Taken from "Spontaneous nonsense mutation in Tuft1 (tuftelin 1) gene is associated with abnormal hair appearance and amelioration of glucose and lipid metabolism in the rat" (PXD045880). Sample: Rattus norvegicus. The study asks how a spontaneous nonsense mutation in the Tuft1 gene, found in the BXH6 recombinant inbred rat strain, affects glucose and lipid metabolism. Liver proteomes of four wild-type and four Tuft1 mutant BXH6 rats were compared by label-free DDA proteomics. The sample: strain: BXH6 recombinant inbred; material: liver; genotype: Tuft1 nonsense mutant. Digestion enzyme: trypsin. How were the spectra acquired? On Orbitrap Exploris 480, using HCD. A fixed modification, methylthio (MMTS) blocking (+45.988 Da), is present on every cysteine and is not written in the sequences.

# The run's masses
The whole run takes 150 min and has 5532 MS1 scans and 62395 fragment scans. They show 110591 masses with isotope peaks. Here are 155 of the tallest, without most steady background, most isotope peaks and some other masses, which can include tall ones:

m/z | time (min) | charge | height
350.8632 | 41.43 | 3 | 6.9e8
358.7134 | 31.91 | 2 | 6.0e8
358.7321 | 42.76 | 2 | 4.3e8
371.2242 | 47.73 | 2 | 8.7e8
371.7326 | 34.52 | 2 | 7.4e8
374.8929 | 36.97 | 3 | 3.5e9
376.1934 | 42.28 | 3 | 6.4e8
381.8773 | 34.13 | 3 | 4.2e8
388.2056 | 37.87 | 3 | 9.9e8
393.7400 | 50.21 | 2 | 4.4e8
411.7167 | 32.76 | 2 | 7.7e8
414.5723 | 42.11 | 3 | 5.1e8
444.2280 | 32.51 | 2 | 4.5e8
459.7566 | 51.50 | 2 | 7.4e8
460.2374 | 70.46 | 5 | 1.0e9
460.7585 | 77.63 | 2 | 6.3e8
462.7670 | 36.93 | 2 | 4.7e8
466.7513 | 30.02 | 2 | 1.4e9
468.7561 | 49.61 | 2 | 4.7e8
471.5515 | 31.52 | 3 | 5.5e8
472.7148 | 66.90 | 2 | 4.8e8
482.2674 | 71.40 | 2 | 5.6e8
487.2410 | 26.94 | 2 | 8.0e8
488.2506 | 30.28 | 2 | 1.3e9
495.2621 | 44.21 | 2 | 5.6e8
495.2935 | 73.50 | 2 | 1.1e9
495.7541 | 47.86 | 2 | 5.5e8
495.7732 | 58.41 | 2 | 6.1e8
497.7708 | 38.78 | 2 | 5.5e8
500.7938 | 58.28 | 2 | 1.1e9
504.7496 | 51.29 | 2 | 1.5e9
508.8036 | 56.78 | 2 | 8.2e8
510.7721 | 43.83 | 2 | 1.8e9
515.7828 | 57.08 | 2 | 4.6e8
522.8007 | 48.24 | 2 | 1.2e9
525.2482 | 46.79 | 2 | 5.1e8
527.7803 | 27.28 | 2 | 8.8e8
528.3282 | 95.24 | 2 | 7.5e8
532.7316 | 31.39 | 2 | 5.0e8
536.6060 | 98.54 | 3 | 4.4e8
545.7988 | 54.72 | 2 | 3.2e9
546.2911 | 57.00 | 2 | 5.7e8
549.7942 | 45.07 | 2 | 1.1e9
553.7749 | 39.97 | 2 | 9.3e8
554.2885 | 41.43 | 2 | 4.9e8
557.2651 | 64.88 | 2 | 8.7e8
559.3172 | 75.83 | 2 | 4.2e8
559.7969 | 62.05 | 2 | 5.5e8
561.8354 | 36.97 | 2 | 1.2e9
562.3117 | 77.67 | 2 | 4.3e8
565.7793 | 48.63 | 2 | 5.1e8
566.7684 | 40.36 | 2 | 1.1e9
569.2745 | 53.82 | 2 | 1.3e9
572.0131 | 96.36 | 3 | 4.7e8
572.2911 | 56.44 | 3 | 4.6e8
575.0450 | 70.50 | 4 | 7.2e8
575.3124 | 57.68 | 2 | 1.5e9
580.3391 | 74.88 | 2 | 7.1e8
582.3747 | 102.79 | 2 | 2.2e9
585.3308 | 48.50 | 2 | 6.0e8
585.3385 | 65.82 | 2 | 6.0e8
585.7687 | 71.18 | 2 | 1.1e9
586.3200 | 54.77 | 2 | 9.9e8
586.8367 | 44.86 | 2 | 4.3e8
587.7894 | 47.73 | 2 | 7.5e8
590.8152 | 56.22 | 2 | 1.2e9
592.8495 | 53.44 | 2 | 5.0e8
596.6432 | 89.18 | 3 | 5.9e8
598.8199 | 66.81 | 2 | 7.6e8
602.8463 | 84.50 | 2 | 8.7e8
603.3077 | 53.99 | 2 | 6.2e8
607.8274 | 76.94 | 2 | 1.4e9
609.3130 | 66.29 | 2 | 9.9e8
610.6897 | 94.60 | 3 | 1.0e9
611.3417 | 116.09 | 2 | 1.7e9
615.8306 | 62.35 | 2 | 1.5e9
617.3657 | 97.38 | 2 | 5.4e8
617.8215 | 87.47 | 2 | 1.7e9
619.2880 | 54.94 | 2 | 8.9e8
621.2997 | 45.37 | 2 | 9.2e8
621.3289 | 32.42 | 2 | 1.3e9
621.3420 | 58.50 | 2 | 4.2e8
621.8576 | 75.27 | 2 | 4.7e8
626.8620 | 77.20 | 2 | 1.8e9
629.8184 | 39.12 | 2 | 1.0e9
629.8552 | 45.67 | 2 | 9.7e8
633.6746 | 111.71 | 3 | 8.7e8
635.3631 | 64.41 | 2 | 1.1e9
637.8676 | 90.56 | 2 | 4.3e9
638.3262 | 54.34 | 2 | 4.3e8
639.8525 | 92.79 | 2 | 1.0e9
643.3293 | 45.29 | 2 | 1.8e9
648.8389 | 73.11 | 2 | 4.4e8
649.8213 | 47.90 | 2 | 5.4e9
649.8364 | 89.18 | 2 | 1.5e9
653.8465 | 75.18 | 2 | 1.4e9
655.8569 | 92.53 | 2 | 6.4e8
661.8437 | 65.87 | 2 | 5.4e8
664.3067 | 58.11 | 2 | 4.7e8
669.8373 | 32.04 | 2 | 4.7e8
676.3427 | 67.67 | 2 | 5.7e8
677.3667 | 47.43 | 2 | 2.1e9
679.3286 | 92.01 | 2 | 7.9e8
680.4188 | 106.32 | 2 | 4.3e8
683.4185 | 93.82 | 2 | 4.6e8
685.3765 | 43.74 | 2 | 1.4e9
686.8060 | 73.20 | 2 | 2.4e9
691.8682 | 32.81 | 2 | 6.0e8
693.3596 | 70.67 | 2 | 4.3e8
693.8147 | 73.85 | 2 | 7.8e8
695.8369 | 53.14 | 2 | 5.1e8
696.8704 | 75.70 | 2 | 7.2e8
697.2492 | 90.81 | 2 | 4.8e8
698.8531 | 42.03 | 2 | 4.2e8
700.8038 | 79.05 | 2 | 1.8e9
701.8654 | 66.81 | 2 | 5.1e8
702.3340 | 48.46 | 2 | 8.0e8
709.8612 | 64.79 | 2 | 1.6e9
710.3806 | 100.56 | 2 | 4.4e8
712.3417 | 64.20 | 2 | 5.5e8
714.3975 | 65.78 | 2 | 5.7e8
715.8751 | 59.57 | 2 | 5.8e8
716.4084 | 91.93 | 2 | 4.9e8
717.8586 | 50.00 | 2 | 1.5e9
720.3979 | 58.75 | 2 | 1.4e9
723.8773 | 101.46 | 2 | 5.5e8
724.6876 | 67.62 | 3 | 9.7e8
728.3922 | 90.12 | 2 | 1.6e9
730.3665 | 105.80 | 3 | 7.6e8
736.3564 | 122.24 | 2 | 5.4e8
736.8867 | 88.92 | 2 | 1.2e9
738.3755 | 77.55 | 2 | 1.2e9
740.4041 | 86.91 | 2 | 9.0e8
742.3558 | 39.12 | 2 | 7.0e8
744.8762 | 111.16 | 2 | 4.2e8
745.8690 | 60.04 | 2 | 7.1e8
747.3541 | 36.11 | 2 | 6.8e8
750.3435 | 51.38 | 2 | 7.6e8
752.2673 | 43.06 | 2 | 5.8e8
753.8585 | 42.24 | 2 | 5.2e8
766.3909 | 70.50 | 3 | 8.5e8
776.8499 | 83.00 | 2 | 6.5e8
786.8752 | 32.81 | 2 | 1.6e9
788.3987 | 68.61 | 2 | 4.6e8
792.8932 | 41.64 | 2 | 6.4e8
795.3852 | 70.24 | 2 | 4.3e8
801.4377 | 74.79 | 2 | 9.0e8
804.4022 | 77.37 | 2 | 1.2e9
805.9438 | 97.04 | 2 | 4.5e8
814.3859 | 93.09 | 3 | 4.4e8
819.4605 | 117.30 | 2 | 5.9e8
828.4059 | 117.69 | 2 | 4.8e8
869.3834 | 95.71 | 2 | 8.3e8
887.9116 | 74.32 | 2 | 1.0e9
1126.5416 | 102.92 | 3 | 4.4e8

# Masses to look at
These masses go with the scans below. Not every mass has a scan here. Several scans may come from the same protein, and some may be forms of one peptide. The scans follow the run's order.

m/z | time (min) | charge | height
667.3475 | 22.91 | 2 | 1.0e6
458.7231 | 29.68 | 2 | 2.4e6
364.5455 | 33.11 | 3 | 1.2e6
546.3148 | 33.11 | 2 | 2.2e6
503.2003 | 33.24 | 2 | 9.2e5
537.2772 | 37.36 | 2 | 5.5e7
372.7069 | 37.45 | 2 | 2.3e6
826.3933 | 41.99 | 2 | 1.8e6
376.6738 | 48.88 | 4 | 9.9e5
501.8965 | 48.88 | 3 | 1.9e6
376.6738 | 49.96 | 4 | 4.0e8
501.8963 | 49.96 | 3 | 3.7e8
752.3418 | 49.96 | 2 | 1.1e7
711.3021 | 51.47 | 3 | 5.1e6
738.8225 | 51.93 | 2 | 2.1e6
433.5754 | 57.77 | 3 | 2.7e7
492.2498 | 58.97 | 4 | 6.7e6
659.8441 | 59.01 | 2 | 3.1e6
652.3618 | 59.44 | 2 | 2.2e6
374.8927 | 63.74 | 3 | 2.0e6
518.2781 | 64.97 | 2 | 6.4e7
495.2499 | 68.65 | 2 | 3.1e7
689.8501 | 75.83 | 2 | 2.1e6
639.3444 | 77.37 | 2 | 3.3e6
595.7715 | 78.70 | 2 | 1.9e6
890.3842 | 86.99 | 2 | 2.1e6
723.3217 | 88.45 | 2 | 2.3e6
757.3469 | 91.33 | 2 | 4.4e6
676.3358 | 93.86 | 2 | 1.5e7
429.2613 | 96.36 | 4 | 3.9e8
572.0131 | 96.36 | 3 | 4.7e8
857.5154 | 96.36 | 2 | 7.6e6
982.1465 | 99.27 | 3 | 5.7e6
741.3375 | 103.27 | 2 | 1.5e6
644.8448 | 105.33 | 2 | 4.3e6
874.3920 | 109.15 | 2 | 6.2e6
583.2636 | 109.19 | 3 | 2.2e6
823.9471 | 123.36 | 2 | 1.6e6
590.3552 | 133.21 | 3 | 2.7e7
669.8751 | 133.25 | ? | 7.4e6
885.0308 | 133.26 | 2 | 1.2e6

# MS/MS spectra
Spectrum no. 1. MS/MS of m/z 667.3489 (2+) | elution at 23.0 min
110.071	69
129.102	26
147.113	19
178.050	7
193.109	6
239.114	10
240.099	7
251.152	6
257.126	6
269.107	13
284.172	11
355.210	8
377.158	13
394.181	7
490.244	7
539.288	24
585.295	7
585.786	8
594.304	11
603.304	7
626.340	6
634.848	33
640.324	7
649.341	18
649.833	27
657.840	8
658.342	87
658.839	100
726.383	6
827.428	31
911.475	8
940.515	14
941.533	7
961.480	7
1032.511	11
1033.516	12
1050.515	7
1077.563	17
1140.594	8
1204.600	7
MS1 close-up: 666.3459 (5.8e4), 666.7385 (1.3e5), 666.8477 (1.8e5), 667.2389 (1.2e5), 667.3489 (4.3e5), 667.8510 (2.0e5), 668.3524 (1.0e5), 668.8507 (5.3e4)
Leading candidate: QQHLTELEAHK, confident
Protein: Coronin-7 (Coro7, O35828)
Marked peaks:
110.071,imm. H
129.102,y1-H2O
147.113,y1
239.114,b2-H2O
240.099,b2-NH3
251.152,int(HL)
257.126,b2
284.172,y2
355.210,y3
377.158,b3-NH3
394.181,b3
490.244,b8(2+)
539.288,y9(2+)
585.295,b10-H2O(2+)
585.786,b10-NH3(2+)
594.304,b10(2+)
658.342,prec-H2O(2+)
658.839,prec-NH3(2+)
726.383,y6
827.428,y7
940.515,y8
961.480,b8-H2O
1032.511,b9-H2O
1033.516,b9-H2O+i
1050.515,b9
1077.563,y9

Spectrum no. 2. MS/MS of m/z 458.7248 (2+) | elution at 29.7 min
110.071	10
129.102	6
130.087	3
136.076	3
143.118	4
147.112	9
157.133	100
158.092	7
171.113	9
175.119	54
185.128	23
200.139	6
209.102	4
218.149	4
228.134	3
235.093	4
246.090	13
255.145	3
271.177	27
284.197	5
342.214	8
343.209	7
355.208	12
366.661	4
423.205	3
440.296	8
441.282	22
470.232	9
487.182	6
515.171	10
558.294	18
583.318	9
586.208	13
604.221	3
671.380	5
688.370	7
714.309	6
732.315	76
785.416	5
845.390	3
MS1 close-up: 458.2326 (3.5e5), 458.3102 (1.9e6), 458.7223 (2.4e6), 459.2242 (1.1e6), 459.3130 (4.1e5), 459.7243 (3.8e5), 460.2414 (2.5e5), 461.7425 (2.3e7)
Leading candidate: AICLDHAK, confident
Protein: ubiquitinyl hydrolase 1 (Usp9x, A0A0G2K2C7)
Marked peaks:
110.071,imm. H
129.102,y1-H2O
130.087,y1-NH3
147.112,y1
157.133,a2
185.128,b2
200.139,y2-H2O
209.102,int(HA)
218.149,y2
355.208,y3
366.661,y6(2+)
423.205,y7(2+)
470.232,y4
515.171,int(CLDH)
583.318,y5
714.309,y6-H2O
732.315,y6

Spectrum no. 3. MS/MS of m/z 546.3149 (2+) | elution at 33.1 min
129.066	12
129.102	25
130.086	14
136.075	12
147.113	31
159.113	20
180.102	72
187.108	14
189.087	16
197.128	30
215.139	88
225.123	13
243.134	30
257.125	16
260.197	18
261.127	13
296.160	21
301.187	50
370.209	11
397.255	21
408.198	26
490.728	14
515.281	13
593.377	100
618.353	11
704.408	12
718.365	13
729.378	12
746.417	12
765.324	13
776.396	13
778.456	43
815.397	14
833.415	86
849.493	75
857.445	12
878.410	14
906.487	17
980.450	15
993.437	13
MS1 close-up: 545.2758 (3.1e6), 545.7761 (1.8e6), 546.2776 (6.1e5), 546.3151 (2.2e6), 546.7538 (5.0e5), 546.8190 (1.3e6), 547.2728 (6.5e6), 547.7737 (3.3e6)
Leading candidate: ELAGQPVHLK, confident
Protein: Calpain-1 catalytic subunit (Capn1, P97571)
Marked peaks:
129.066,int(AG)
129.102,y1-H2O
130.086,y1-NH3
147.113,y1
197.128,int(PV)
215.139,a2
225.123,b2-H2O
243.134,b2
257.125,int(AGQ)
260.197,y2
296.160,b3-H2O
370.209,int(LAGQ)
397.255,y3
593.377,y5
704.408,y6-NH3
778.456,y7
815.397,b8-NH3
849.493,y8

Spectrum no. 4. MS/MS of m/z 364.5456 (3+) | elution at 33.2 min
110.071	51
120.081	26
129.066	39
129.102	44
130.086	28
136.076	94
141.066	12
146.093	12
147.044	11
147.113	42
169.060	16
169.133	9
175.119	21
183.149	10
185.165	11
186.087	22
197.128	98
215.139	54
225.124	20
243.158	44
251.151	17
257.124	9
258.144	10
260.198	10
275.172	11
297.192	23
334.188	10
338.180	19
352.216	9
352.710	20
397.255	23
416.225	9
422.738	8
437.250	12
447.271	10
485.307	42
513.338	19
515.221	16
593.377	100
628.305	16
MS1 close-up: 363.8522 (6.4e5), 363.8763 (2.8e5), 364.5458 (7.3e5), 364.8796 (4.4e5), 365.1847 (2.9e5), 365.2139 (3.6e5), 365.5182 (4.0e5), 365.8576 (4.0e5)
The same neutral mass as scan 3, at another charge and at about the same time. Shared peaks include that scan's y1, y2, y3 and y5.
Leading candidate: ELAGQPVHLK, probable
Protein: Calpain-1 catalytic subunit (Capn1, P97571)
Marked peaks:
110.071,imm. H
129.102,y1-H2O
130.086,y1-NH3
147.113,y1
215.139,a2
225.124,b2-H2O
257.124,int(AGQ)
260.198,y2
297.192,y5(2+)
334.188,int(PVH)
352.710,y6-NH3(2+)
397.255,y3
447.271,int(PVHL)
593.377,y5

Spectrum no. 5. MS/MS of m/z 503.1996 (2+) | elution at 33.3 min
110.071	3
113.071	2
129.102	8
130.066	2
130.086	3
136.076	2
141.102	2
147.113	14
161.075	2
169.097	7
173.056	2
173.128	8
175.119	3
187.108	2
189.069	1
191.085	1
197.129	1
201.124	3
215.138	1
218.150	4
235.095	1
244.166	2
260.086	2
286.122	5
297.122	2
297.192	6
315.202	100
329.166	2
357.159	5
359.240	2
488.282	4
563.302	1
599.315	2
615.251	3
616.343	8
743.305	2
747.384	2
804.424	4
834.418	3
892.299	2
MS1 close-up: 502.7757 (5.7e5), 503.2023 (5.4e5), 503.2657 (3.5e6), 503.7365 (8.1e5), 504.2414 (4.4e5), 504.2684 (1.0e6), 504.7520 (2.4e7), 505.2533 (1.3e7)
Leading candidate: ICQGCPHR, probable
Protein: ubiquitinyl hydrolase 1 (Usp9x, A0A0G2K2C7)
Marked peaks:
110.071,imm. H
175.119,y1
235.095,a2
615.251,y5
743.305,y6
892.299,y7

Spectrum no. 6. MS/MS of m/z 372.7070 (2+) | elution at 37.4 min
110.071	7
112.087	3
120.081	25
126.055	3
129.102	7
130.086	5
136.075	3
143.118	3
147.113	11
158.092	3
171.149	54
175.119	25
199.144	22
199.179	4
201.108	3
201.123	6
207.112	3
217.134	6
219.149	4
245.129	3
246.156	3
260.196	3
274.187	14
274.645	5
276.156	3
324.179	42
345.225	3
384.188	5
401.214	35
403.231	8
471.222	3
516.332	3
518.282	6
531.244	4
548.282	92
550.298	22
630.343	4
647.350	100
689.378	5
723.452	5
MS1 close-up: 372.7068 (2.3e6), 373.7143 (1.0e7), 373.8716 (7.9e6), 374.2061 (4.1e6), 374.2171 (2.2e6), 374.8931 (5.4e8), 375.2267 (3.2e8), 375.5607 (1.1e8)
Leading candidate: no reliable match

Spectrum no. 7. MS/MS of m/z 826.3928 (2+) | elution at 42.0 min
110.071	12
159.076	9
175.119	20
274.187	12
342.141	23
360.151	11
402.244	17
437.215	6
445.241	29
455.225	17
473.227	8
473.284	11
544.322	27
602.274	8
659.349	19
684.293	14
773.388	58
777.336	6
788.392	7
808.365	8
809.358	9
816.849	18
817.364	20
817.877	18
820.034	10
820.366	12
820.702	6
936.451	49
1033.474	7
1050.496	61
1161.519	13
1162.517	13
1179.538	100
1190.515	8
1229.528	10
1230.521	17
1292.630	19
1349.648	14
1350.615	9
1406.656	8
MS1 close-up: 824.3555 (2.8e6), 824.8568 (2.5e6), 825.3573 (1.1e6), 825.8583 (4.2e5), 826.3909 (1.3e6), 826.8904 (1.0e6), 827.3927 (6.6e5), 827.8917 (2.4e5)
Leading candidate: TGSGGIENYNDAAQVR, confident
Protein: Alpha-amylase (Amy1, A0A8I5ZY75)
Marked peaks:
159.076,b2
175.119,y1
274.187,y2
342.141,b5-H2O
360.151,b5
402.244,y3
445.241,a6
455.225,b6-H2O
473.227,b6
473.284,y4
544.322,y5
602.274,b7
659.349,y6
773.388,y7
817.877,prec-NH3(2+)
936.451,y8
1033.474,y9-NH3
1050.496,y9
1161.519,y10-H2O
1162.517,y10-NH3
1179.538,y10
1292.630,y11
1349.648,y12
1406.656,y13

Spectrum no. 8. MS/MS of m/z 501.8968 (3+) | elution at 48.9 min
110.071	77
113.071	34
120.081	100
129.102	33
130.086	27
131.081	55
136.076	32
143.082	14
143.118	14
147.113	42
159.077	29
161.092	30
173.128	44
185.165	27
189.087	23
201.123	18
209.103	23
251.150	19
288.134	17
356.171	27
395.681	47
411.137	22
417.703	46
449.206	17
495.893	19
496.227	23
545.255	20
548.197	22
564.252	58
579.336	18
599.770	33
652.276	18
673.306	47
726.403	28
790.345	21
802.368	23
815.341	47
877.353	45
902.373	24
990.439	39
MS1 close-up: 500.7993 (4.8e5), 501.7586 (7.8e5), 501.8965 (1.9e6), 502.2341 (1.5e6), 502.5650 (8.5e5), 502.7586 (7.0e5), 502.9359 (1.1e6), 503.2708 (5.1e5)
Leading candidate: GTFAHLSELHCDK, confident
Protein: Hemoglobin subunit beta-2 (P11517) (or a close relative)
Marked peaks:
110.071,imm. H
120.081,imm. F
129.102,y1-H2O
130.086,y1-NH3
131.081,a2
147.113,y1
159.077,b2
173.128,int(LS-CO)
201.123,int(LS)
209.103,int(AH)
251.150,int(HL)
288.134,b3-H2O
356.171,int(FAH)
411.137,y3
449.206,y11(3+)
495.893,prec-H2O(3+)
496.227,prec-H2O(3+)+i
548.197,y4
564.252,y9(2+)
599.770,y10(2+)
673.306,y11(2+)
877.353,y7
990.439,y8

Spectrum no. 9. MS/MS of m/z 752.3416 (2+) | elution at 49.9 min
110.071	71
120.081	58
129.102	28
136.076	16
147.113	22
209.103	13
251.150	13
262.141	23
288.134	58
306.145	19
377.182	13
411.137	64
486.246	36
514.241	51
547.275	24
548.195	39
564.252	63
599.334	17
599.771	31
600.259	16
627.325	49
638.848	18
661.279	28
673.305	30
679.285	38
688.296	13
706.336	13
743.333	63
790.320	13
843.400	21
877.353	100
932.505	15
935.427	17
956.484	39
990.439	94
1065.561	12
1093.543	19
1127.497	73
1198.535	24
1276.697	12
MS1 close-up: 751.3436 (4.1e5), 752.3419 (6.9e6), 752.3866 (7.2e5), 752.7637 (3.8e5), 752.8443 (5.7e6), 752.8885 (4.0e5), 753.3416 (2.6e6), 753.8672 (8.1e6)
Same neutral mass as scan 8, in a different charge state. Shared peaks include scan 8's y1, y3, y4, y7, y8, y9(2+), y10(2+) and y11(2+).
Leading candidate: GTFAHLSELHCDK, confident
Protein: Hemoglobin subunit beta-2 (P11517) (or a close relative)
Marked peaks:
110.071,imm. H
120.081,imm. F
129.102,y1-H2O
147.113,y1
209.103,int(AH)
251.150,int(HL)
262.141,y2
288.134,b3-H2O
306.145,b3
377.182,b4
411.137,y3
486.246,a5
514.241,b5
547.275,b10(2+)
548.195,y4
564.252,y9(2+)
599.334,a6
599.771,y10(2+)
627.325,b6
661.279,y5
673.305,y11(2+)
679.285,b12(2+)
743.333,prec-H2O(2+)
790.320,y6
843.400,b8
877.353,y7
956.484,b9
990.439,y8
1093.543,b10
1127.497,y9
1198.535,y10

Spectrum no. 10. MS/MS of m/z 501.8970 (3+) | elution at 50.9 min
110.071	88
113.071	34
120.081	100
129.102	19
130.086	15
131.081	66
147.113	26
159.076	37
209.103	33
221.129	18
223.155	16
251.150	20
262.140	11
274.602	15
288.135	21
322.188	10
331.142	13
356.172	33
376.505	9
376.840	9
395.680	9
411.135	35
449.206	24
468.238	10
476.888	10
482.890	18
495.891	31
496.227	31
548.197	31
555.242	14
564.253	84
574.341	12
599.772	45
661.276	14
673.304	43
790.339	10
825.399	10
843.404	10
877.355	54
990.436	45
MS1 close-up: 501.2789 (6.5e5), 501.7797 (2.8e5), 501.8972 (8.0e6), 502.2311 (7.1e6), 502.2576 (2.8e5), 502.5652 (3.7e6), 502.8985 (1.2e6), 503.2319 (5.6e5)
The same neutral mass as scan 9, at another charge. The peaks in common include scan 9's y3, y4, y5, y7, y8, y9(2+), y10(2+) and y11(2+).
Leading candidate: GTFAHLSELHCDK, confident
Protein: Hemoglobin subunit beta-2 (P11517) (or a close relative)
Marked peaks:
110.071,imm. H
120.081,imm. F
129.102,y1-H2O
130.086,y1-NH3
131.081,a2
147.113,y1
159.076,b2
209.103,int(AH)
223.155,int(HL-CO)
251.150,int(HL)
262.140,y2
274.602,y4(2+)
288.135,b3-H2O
322.188,int(AHL)
331.142,y5(2+)
356.172,int(FAH)
411.135,y3
449.206,y11(3+)
482.890,y12(3+)
495.891,prec-H2O(3+)
496.227,prec-NH3(3+)
548.197,y4
555.242,y9-H2O(2+)
564.253,y9(2+)
599.772,y10(2+)
661.276,y5
673.304,y11(2+)
825.399,b8-H2O
843.404,b8
877.355,y7
990.436,y8

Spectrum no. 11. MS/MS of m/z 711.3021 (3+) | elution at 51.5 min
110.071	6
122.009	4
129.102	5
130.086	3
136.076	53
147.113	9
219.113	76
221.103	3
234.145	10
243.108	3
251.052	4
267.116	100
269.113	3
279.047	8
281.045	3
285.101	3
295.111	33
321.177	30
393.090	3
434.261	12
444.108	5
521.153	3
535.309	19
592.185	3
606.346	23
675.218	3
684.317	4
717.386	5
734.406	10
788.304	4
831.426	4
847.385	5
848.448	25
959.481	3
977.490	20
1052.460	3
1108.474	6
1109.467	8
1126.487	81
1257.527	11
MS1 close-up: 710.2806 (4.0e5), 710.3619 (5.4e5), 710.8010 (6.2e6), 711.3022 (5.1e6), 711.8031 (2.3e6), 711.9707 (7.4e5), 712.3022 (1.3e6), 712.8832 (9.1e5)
Leading candidate: M[Oxidation]HSVGICGSDVHYWEHGR, possible
Protein: Sorbitol dehydrogenase (Sord, P27867), if the peptide is right
Marked peaks:
110.071,imm. H
136.076,imm. Y
221.103,b2-CH4SO
285.101,b2
684.317,y5
847.385,y6

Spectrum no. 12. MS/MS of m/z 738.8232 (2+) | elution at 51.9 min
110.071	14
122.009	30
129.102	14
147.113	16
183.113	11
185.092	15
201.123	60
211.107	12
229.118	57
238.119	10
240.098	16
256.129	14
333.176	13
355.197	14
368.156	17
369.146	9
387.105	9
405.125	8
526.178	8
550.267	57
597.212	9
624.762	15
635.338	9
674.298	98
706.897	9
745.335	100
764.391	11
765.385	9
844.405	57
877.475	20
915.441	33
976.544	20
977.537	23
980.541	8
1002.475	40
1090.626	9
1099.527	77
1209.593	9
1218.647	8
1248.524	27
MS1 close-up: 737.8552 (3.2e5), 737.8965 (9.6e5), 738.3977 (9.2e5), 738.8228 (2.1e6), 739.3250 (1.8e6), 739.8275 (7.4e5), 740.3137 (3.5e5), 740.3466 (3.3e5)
Leading candidate: EVCPSAVAPEDGEK, confident
Protein: Autophagy protein 5 (Atg5, Q3MQ06)
Marked peaks:
129.102,y1-H2O
147.113,y1
185.092,int(PS)
201.123,a2
211.107,b2-H2O
229.118,b2
238.119,int(PSA-H2O)
256.129,int(PSA)
333.176,y3
355.197,int(PSAV)
405.125,int(CPSA)
550.267,y11(2+)
624.762,y12(2+)
674.298,y6
745.335,y7
844.405,y8
915.441,y9
1002.475,y10
1099.527,y11
1248.524,y12

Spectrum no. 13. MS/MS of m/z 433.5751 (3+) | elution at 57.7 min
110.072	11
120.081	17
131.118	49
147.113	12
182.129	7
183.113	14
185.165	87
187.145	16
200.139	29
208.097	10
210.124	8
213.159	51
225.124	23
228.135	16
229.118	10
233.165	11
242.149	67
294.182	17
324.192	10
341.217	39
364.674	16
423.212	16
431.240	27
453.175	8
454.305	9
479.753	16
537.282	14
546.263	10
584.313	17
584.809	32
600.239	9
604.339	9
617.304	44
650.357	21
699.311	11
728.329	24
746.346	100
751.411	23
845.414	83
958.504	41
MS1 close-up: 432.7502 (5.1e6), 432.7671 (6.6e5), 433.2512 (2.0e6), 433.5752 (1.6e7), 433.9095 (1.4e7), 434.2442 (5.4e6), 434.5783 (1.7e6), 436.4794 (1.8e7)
Leading candidate: IQVLVEADHFK, confident
Protein: Galectin-3 (Lgals3, P08699)
Marked peaks:
110.072,imm. H
120.081,imm. F
147.113,y1
185.165,int(VL-CO)
200.139,int(QV-CO)
213.159,int(VL)
225.124,b2-NH3
228.135,int(QV)
229.118,int(VE)
242.149,b2
294.182,y2
324.192,b3-NH3
341.217,b3
364.674,y6-H2O(2+)
423.212,y7(2+)
431.240,y3
453.175,int(EADH)
454.305,b4
479.753,y8(2+)
546.263,y4
584.313,y10-H2O(2+)
584.809,y10-NH3(2+)
617.304,y5
728.329,y6-H2O
746.346,y6
845.414,y7
958.504,y8

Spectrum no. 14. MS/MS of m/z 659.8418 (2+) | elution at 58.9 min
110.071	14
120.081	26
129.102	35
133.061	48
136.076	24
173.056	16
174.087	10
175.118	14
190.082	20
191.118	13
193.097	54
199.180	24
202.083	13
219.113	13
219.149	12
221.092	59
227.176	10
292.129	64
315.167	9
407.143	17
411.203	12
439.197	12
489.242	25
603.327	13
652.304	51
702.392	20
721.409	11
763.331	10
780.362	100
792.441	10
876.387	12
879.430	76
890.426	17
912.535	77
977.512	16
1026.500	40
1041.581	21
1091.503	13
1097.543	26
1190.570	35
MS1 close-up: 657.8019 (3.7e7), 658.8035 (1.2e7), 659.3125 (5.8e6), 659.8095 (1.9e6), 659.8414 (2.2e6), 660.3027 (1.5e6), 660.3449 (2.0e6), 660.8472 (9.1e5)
Leading candidate: KCEPIVMTVPR, confident
Protein: Coronin-1B (Coro1b, O89046) (or a close relative)
Marked peaks:
175.118,y1
407.143,b3
603.327,y5
702.392,y6
912.535,y8
1041.581,y9
1190.570,y10

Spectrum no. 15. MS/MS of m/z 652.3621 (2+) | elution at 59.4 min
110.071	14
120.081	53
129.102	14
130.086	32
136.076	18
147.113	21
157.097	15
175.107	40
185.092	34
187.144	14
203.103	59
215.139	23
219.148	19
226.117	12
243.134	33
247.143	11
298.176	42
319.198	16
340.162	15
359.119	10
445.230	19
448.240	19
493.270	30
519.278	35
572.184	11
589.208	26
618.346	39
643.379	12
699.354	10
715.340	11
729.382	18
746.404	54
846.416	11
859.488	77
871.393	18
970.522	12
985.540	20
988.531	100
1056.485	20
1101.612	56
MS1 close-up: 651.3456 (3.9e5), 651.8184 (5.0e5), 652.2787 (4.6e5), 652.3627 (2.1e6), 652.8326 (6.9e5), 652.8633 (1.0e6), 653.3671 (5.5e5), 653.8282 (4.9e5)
Leading candidate: TTIELQVAEATK, confident
Protein: Polymeric immunoglobulin receptor (Pigr, P15083)
Marked peaks:
129.102,y1-H2O
130.086,y1-NH3
147.113,y1
175.107,a2
185.092,b2-H2O
187.144,int(TI-CO)
203.103,b2
215.139,int(TI)
243.134,int(IE)
298.176,b3-H2O
319.198,y3
445.230,b4
448.240,y4
519.278,y5
618.346,y6
729.382,y7-NH3
746.404,y7
859.488,y8
970.522,y9-H2O
988.531,y9
1101.612,y10

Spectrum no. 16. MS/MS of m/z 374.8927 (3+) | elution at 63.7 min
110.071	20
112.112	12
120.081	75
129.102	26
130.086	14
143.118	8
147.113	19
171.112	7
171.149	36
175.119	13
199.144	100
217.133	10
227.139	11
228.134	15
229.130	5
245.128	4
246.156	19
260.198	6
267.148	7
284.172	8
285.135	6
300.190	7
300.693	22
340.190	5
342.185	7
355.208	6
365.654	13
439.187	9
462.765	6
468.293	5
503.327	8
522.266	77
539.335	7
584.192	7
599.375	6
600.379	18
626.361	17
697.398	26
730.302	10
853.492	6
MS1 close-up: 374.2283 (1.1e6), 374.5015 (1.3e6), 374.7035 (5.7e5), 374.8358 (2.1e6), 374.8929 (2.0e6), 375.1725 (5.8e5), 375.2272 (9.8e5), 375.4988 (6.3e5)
Leading candidate: VVAGVASALAHK, confident
Protein: Hemoglobin subunit beta-2 (P11517) (or a close relative)
Marked peaks:
110.071,imm. H
129.102,y1-H2O
130.086,y1-NH3
143.118,int(VA-CO)
147.113,y1
171.112,int(VA)
171.149,a2
199.144,b2
228.134,int(VAG)
267.148,y2-NH3
284.172,y2
355.208,y3
462.765,y10(2+)
468.293,y4
539.335,y5
626.361,y6
697.398,y7
853.492,y9

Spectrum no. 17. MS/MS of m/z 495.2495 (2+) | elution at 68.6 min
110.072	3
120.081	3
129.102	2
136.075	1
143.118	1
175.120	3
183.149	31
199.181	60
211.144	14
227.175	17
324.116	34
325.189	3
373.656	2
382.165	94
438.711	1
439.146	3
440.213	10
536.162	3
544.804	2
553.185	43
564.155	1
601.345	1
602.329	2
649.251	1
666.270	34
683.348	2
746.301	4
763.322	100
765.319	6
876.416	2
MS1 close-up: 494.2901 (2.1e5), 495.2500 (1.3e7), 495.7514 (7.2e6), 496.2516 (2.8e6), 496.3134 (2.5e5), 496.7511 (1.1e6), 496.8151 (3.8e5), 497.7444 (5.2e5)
Leading candidate: LLPLNDCR, confident
Protein: Cofilin 2, muscle (Predicted), isoform CRA_b (Cfl2, A6HBL2)
Marked peaks:
175.120,y1
183.149,int(LP-CO)
199.181,a2
211.144,int(LP)
227.175,b2
324.116,y2
325.189,int(PLN)
373.656,y6-NH3(2+)
382.165,y6(2+)
438.711,y7(2+)
439.146,y3
440.213,int(PLND)
536.162,y4-NH3
553.185,y4
666.270,y5
746.301,y6-NH3
763.322,y6

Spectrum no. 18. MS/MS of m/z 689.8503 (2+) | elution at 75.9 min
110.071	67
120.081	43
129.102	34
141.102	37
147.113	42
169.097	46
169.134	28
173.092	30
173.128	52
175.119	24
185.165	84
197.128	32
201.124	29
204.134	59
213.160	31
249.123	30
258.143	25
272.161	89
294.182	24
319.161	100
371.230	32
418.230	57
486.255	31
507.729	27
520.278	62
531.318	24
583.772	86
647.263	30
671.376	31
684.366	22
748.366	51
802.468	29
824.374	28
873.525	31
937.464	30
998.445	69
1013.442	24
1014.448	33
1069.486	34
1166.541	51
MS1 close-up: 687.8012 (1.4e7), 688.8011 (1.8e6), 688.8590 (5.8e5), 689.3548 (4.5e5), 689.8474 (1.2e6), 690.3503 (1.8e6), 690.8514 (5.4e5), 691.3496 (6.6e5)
Leading candidate: LVPASFEDPEFK, confident
Protein: Arginyl-tRNA--protein transferase 1 (Ate1, A0A8I6AL43)
Marked peaks:
120.081,imm. F
129.102,y1-H2O
147.113,y1
185.165,a2
213.160,b2
294.182,y2
520.278,y4
583.772,y10(2+)
998.445,y8
1069.486,y9
1166.541,y10

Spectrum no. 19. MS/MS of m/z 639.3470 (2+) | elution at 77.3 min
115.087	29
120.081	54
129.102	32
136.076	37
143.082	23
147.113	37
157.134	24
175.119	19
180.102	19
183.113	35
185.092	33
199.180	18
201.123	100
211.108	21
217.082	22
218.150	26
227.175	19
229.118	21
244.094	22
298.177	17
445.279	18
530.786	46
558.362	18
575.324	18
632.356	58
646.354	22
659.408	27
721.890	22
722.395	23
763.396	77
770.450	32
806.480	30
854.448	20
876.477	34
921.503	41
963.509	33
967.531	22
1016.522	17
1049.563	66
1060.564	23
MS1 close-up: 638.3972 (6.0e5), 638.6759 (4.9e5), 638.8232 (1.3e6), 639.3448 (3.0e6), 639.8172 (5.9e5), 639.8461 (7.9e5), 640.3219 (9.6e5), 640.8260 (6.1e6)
Leading candidate: EVGADFTIQVAK, probable
Protein: Sorbitol dehydrogenase (Sord, P27867)
Marked peaks:
120.081,imm. F
129.102,y1-H2O
147.113,y1
201.123,a2
211.108,b2-H2O
218.150,y2
229.118,b2
244.094,int(GAD)
445.279,y4
558.362,y5
659.408,y6
806.480,y7
921.503,y8
1049.563,y10

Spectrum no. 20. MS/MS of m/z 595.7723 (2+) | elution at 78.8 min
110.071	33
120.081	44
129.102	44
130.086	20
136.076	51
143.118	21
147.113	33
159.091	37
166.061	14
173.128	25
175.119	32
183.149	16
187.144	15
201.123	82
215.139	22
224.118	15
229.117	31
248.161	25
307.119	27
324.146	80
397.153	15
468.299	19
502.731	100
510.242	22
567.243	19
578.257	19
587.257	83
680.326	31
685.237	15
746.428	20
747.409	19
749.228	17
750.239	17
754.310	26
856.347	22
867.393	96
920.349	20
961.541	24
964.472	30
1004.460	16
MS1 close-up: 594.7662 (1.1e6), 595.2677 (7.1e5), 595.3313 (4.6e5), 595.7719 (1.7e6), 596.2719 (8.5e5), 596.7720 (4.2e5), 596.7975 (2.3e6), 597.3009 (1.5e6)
Leading candidate: WHLEDLCTK, confident
Protein: LETM1 domain containing 1 (Letmd1, B0K026)
Marked peaks:
110.071,imm. H
129.102,y1-H2O
130.086,y1-NH3
147.113,y1
159.091,imm. W
201.123,int(DL-CO)
229.117,int(DL)
248.161,y2
324.146,b2
397.153,y3
502.731,y8(2+)
510.242,y4
587.257,prec-NH3(2+)
754.310,y6
867.393,y7
1004.460,y8

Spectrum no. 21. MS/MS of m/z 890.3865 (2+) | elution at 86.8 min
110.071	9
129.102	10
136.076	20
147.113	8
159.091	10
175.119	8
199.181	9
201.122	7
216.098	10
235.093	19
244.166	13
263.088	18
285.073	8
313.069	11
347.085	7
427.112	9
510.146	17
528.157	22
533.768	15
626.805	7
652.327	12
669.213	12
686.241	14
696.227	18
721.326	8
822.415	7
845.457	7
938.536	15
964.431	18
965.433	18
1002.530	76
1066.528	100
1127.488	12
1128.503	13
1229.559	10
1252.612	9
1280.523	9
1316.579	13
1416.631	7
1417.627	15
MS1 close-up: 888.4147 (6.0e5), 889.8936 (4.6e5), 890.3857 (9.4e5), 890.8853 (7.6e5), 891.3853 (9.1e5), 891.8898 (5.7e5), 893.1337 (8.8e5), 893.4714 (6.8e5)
Leading candidate: YCNTWPM[Oxidation]AVSM[Oxidation]LASK, probable
Protein: Sorbitol dehydrogenase (Sord, P27867)
Marked peaks:
129.102,y1-H2O
136.076,imm. Y
147.113,y1
159.091,imm. W
216.098,int(NT)
285.073,a2
313.069,b2
427.112,b3
510.146,b4-H2O
528.157,b4
533.768,y10(2+)
626.805,y11(2+)
652.327,y6
696.227,b5-H2O
1002.530,y10-CH4SO
1066.528,y10
1252.612,y11

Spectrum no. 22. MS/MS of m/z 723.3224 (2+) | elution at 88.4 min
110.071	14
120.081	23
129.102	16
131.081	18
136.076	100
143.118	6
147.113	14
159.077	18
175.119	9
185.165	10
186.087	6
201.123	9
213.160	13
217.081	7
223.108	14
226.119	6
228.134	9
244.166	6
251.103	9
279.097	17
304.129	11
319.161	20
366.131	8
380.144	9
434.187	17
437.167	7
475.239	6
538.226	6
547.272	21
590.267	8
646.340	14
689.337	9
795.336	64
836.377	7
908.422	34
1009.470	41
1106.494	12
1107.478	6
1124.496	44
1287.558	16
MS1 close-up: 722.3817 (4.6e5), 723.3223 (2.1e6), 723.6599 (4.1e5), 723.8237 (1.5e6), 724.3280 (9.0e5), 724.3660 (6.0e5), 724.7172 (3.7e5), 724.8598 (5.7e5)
Leading candidate: ASYDTLCVLDGDK, confident
Protein: ubiquitinyl hydrolase 1 (Usp9x, A0A0G2K2C7)
Marked peaks:
129.102,y1-H2O
131.081,a2
136.076,imm. Y
147.113,y1
159.077,b2
185.165,int(VL-CO)
213.160,int(VL)
217.081,int(DT)
223.108,int(SY-CO)
251.103,int(SY)
279.097,int(YD)
304.129,b3-H2O
319.161,y3
366.131,int(SYD)
380.144,int(YDT)
434.187,y4
437.167,b4
475.239,int(LCVL)
547.272,y5
646.340,y6
795.336,y7
908.422,y8
1009.470,y9
1106.494,y10-H2O
1107.478,y10-NH3
1124.496,y10
1287.558,y11

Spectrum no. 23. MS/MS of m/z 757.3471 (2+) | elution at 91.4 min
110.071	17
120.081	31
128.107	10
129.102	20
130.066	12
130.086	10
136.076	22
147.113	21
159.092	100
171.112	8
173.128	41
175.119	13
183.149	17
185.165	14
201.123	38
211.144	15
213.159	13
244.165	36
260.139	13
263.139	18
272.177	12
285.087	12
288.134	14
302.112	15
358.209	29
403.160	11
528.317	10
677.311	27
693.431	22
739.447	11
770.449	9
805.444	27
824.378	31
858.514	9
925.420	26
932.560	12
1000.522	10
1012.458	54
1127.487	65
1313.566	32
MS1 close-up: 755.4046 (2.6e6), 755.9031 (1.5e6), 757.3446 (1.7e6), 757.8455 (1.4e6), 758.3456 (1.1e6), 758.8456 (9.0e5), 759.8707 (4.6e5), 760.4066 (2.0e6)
Leading candidate: VTWDSTFCAVNPK, confident
Protein: Coronin-1B (Coro1b, O89046)
Marked peaks:
120.081,imm. F
129.102,y1-H2O
130.086,y1-NH3
147.113,y1
159.092,imm. W
171.112,int(AV)
173.128,a2
201.123,b2
244.165,y2
260.139,int(TW-CO)
288.134,int(TW)
302.112,int(WD)
358.209,y3
403.160,int(TWD)
528.317,y5
677.311,y6
824.378,y7
925.420,y8
1012.458,y9
1127.487,y10
1313.566,y11

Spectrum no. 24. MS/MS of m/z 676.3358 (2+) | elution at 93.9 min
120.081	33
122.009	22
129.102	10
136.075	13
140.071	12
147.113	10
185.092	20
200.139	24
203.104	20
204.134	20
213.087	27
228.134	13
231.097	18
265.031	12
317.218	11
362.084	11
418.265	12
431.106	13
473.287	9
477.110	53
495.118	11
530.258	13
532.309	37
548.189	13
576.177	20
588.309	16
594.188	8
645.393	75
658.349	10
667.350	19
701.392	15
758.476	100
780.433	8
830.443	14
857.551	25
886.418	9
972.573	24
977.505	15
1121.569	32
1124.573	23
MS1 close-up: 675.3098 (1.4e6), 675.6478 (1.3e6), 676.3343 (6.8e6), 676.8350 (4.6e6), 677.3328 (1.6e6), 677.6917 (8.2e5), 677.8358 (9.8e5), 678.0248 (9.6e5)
Leading candidate: ETCDVIINTLGK, confident
Protein: Polymeric immunoglobulin receptor (Pigr, P15083)
Marked peaks:
129.102,y1-H2O
147.113,y1
200.139,int(IN-CO)
203.104,a2
204.134,y2
213.087,b2-H2O
228.134,int(IN)
231.097,b2
265.031,int(CD)
317.218,y3
362.084,b3-H2O
418.265,y4
477.110,b4-H2O
495.118,b4
532.309,y5
576.177,b5-H2O
594.188,b5
645.393,y6
758.476,y7
857.551,y8
972.573,y9
1121.569,y10

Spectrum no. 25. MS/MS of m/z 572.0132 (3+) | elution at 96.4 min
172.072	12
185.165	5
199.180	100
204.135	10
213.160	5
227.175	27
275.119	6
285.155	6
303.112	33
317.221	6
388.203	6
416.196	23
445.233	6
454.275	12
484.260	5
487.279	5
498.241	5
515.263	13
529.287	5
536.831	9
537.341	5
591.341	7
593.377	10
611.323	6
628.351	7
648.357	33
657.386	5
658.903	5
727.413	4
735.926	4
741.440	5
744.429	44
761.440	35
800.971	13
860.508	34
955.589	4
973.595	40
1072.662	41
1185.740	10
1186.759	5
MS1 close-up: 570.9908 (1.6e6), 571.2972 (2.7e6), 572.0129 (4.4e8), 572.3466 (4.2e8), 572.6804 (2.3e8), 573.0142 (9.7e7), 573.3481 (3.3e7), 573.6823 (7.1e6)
Leading candidate: LLGNMIVIVLGHHLGK, confident
Protein: Hemoglobin subunit beta-2 (P11517) (or a close relative)
Marked peaks:
172.072,int(GN)
185.165,int(IV-CO)
199.180,a2
204.135,y2
213.160,int(IV)
227.175,b2
285.155,int(LGN)
303.112,int(GNM)
317.221,y3
416.196,int(LGNM)
445.233,int(LGHH)
454.275,y4
529.287,b5
536.831,y10(2+)
591.341,y5
593.377,y11(2+)
648.357,y6
658.903,y12(2+)
735.926,y14-NH3(2+)
741.440,b7
744.429,y14(2+)
761.440,y7
800.971,y15(2+)
860.508,y8
973.595,y9
1072.662,y10
1185.740,y11

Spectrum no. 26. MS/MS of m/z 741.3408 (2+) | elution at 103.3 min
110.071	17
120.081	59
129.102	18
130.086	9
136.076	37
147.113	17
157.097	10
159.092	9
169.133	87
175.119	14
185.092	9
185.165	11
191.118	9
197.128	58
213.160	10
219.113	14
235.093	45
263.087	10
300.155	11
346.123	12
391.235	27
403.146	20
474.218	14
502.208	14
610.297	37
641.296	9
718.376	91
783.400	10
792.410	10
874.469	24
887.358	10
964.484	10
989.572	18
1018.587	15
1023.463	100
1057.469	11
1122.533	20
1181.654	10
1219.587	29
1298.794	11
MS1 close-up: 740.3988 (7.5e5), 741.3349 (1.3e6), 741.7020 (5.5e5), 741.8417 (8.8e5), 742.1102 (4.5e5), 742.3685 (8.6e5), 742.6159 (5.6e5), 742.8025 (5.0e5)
Leading candidate: CIPVCGVPTEPFK, confident
Protein: Complement C1s subcomponent (C1s, Q6P6T1)
Marked peaks:
120.081,imm. F
129.102,y1-H2O
130.086,y1-NH3
147.113,y1
157.097,int(GV)
169.133,int(PV-CO)
197.128,int(PV)
235.093,a2
263.087,b2
346.123,int(PVC)
391.235,y3
403.146,int(PVCG)
610.297,y11(2+)
718.376,y6
874.469,y8
1023.463,y9
1122.533,y10
1219.587,y11

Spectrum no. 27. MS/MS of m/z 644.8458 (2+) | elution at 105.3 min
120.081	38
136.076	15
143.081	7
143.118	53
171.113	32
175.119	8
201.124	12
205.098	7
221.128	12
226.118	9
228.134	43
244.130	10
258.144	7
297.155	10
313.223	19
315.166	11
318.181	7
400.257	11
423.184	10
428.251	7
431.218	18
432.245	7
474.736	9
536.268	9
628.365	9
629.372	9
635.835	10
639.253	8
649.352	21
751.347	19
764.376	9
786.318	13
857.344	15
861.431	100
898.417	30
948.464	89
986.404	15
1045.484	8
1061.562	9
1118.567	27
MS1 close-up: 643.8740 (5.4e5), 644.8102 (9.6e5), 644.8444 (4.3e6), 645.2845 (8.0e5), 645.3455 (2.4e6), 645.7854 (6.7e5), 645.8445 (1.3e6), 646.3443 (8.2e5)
Leading candidate: GLGLSPDLIVCR, confident
Protein: CTP synthase 2 (Ctps2, Q5U2N0)
Marked peaks:
143.118,a2
171.113,b2
175.119,y1
201.124,int(LS)
228.134,b3
258.144,int(GLS)
400.257,a5
423.184,y3
428.251,b5
431.218,y7(2+)
474.736,y8(2+)
536.268,y4
635.835,prec-H2O(2+)
649.352,y5
764.376,y6
861.431,y7
948.464,y8
1118.567,y10

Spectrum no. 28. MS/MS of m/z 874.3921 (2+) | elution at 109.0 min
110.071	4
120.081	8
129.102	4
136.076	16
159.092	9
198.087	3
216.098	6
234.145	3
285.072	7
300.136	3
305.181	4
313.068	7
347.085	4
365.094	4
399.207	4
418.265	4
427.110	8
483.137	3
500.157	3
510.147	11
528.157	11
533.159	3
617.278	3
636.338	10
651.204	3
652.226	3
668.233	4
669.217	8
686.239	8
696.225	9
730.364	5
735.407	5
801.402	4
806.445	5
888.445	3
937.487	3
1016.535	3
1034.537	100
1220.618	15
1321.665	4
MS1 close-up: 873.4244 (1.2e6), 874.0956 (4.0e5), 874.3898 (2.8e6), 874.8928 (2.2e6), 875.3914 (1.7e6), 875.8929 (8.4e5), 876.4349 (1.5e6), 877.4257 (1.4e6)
Against scan 21, this peptide measures about 31.99 Da lighter. The peaks in common include that scan's b2, b3 and b4. Moved by the same mass: scan 21's y10 to 1034.537, y11 to 1220.618.
Leading candidate: YCNTWPMAVSMLASK, confident
Protein: Sorbitol dehydrogenase (Sord, P27867)
Marked peaks:
129.102,y1-H2O
136.076,imm. Y
159.092,imm. W
198.087,int(NT-H2O)
216.098,int(NT)
234.145,y2
285.072,a2
300.136,int(PMA)
305.181,y3
313.068,b2
347.085,int(CNT-H2O)
365.094,int(CNT)
399.207,int(PMAV)
418.265,y4
427.110,b3
510.147,b4-H2O
528.157,b4
617.278,int(PMAVSM)
636.338,y6
696.225,b5-H2O
735.407,y7
806.445,y8
937.487,y9
1016.535,y10-H2O
1034.537,y10
1220.618,y11
1321.665,y12

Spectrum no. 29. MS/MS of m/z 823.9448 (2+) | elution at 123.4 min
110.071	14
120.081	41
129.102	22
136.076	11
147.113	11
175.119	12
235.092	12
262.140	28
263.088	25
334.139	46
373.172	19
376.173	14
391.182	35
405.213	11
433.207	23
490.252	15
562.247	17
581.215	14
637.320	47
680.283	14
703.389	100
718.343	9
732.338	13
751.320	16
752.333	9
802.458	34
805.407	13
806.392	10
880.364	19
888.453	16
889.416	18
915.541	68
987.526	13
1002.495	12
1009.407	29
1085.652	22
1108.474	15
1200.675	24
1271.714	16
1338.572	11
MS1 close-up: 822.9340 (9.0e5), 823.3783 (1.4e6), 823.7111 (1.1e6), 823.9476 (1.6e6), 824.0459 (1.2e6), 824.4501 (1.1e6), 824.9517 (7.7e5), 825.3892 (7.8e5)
Leading candidate: LCLADGILVPGGFGIR, confident
Protein: CTP synthase 2 (Ctps2, Q5U2N0)
Marked peaks:
120.081,imm. F
175.119,y1
235.092,a2
263.088,b2
376.173,b3
703.389,y7
732.338,b7
802.458,y8
915.541,y9
1085.652,y11
1200.675,y12
1271.714,y13

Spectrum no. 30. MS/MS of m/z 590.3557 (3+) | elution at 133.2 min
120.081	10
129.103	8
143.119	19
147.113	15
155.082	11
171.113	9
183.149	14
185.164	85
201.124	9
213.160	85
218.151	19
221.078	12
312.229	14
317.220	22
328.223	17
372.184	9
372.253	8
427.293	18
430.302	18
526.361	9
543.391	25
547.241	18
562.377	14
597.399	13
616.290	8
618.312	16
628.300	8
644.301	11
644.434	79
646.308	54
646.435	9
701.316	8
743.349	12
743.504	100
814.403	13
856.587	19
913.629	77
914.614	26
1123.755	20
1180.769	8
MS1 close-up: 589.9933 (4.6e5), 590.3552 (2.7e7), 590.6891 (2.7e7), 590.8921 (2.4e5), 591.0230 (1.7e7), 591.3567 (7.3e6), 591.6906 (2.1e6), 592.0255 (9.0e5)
Leading candidate: VLVCGAGPIGIVTLLVAK, confident
Protein: Sorbitol dehydrogenase (Sord, P27867)
Marked peaks:
129.103,y1-H2O
143.119,int(IG-CO)
147.113,y1
155.082,int(GP)
171.113,int(IG)
185.164,a2
201.124,y2-NH3
213.160,b2
218.151,y2
312.229,b3
317.220,y3
328.223,int(TLL)
372.253,y7(2+)
427.293,int(IVTL)
430.302,y4
526.361,y5-NH3
543.391,y5
562.377,y11(2+)
618.312,a7
628.300,b7-H2O
644.434,y6
646.308,b7
743.349,b8
743.504,y7
856.587,y8
1123.755,y11
1180.769,y12

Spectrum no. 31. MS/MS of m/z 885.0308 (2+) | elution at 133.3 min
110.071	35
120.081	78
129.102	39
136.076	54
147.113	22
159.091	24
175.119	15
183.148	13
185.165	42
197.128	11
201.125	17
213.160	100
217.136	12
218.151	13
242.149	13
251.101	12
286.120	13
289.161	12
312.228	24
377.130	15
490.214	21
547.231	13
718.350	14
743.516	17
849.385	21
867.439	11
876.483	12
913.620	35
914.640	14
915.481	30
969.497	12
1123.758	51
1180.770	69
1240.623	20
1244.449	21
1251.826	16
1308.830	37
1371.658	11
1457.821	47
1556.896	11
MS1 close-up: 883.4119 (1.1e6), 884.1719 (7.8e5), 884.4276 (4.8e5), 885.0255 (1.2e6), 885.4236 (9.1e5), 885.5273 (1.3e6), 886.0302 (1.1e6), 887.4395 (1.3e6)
Same neutral mass as scan 30, at another charge and at about the same time. Recurring here: scan 30's b2, b3, y1, y2, y7, y11 and y12.
Leading candidate: VLVCGAGPIGIVTLLVAK, confident
Protein: Sorbitol dehydrogenase (Sord, P27867)
Marked peaks:
129.102,y1-H2O
147.113,y1
185.165,a2
201.125,y2-NH3
213.160,b2
218.151,y2
312.228,b3
377.130,int(VCGA)
743.516,y7
913.620,y9
1123.758,y11
1180.770,y12
1251.826,y13
1308.830,y14
1457.821,y15
1556.896,y16

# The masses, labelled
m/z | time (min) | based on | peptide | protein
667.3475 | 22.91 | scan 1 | QQHLTELEAHK | Coro7
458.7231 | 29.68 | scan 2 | AICLDHAK | Usp9x
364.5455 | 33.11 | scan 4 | ELAGQPVHLK | Capn1
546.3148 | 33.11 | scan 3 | ELAGQPVHLK | Capn1
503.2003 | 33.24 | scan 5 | ICQGCPHR | Usp9x
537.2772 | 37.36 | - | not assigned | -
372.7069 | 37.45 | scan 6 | not assigned | -
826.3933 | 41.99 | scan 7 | TGSGGIENYNDAAQVR | Amy1
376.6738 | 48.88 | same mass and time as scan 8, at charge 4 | GTFAHLSELHCDK | Hemoglobin subunit beta-2 (P11517) (or a close relative)
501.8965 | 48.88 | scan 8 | GTFAHLSELHCDK | Hemoglobin subunit beta-2 (P11517) (or a close relative)
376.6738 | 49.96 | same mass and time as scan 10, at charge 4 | GTFAHLSELHCDK | Hemoglobin subunit beta-2 (P11517) (or a close relative)
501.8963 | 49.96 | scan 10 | GTFAHLSELHCDK | Hemoglobin subunit beta-2 (P11517) (or a close relative)
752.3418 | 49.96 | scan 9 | GTFAHLSELHCDK | Hemoglobin subunit beta-2 (P11517) (or a close relative)
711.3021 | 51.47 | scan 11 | M[Oxidation]HSVGICGSDVHYWEHGR (uncertain) | Sord, if the peptide is right
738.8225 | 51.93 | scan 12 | EVCPSAVAPEDGEK | Atg5
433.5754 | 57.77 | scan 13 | IQVLVEADHFK | Lgals3
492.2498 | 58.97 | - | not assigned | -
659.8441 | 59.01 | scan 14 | KCEPIVMTVPR | Coro1b (or a close relative)
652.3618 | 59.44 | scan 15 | TTIELQVAEATK | Pigr
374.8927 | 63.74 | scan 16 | VVAGVASALAHK | Hemoglobin subunit beta-2 (P11517) (or a close relative)
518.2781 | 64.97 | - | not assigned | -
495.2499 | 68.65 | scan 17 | LLPLNDCR | Cfl2
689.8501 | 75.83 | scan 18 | LVPASFEDPEFK | Ate1
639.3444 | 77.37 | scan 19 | EVGADFTIQVAK | Sord
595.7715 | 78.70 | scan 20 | WHLEDLCTK | Letmd1
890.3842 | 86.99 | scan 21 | YCNTWPM[Oxidation]AVSM[Oxidation]LASK | Sord
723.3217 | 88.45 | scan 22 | ASYDTLCVLDGDK | Usp9x
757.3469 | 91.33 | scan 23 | VTWDSTFCAVNPK | Coro1b
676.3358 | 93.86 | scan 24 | ETCDVIINTLGK | Pigr
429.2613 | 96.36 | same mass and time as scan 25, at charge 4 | LLGNMIVIVLGHHLGK | Hemoglobin subunit beta-2 (P11517) (or a close relative)
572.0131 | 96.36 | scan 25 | LLGNMIVIVLGHHLGK | Hemoglobin subunit beta-2 (P11517) (or a close relative)
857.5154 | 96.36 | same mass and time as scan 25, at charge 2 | LLGNMIVIVLGHHLGK | Hemoglobin subunit beta-2 (P11517) (or a close relative)
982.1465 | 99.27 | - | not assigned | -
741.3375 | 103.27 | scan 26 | CIPVCGVPTEPFK | C1s
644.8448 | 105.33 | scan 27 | GLGLSPDLIVCR | Ctps2
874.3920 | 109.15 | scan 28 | YCNTWPMAVSMLASK | Sord
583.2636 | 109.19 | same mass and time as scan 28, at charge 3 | YCNTWPMAVSMLASK | Sord
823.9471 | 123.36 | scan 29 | LCLADGILVPGGFGIR | Ctps2
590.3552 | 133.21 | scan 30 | VLVCGAGPIGIVTLLVAK | Sord
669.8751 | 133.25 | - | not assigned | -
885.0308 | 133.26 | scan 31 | VLVCGAGPIGIVTLLVAK | Sord

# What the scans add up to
- Scans 2, 5 and 22: 3 peptides of ubiquitinyl hydrolase 1 (Usp9x, A0A0G2K2C7). These scans cover residues 830-842, 1064-1071 and 1728-1735 of its 2559 residues.
- Scans 8, 9, 10, 16 and 25: 3 peptides of Hemoglobin subunit beta-2 (P11517). These scans cover residues 84-96, 106-121 and 134-145 of its 147 residues. Each could also come from a close relative.
- Scans 14 and 23: 2 peptides of Coronin-1B (Coro1b, O89046). These scans cover residues 34-46 and 344-354 of its 484 residues. 1 of the peptides could also come from a close relative.
- Scans 15 and 24: 2 peptides of Polymeric immunoglobulin receptor (Pigr, P15083). These scans cover residues 276-287 and 450-461 of its 769 residues.
- Scans 19, 21, 28, 30 and 31: 3 peptides of Sorbitol dehydrogenase (Sord, P27867). These scans cover residues 176-193, 215-226 and 300-314 of its 357 residues. Scan 11 may belong here too.
- Scans 27 and 29: 2 peptides of CTP synthase 2 (Ctps2, Q5U2N0). These scans cover residues 206-217 and 361-376 of its 586 residues.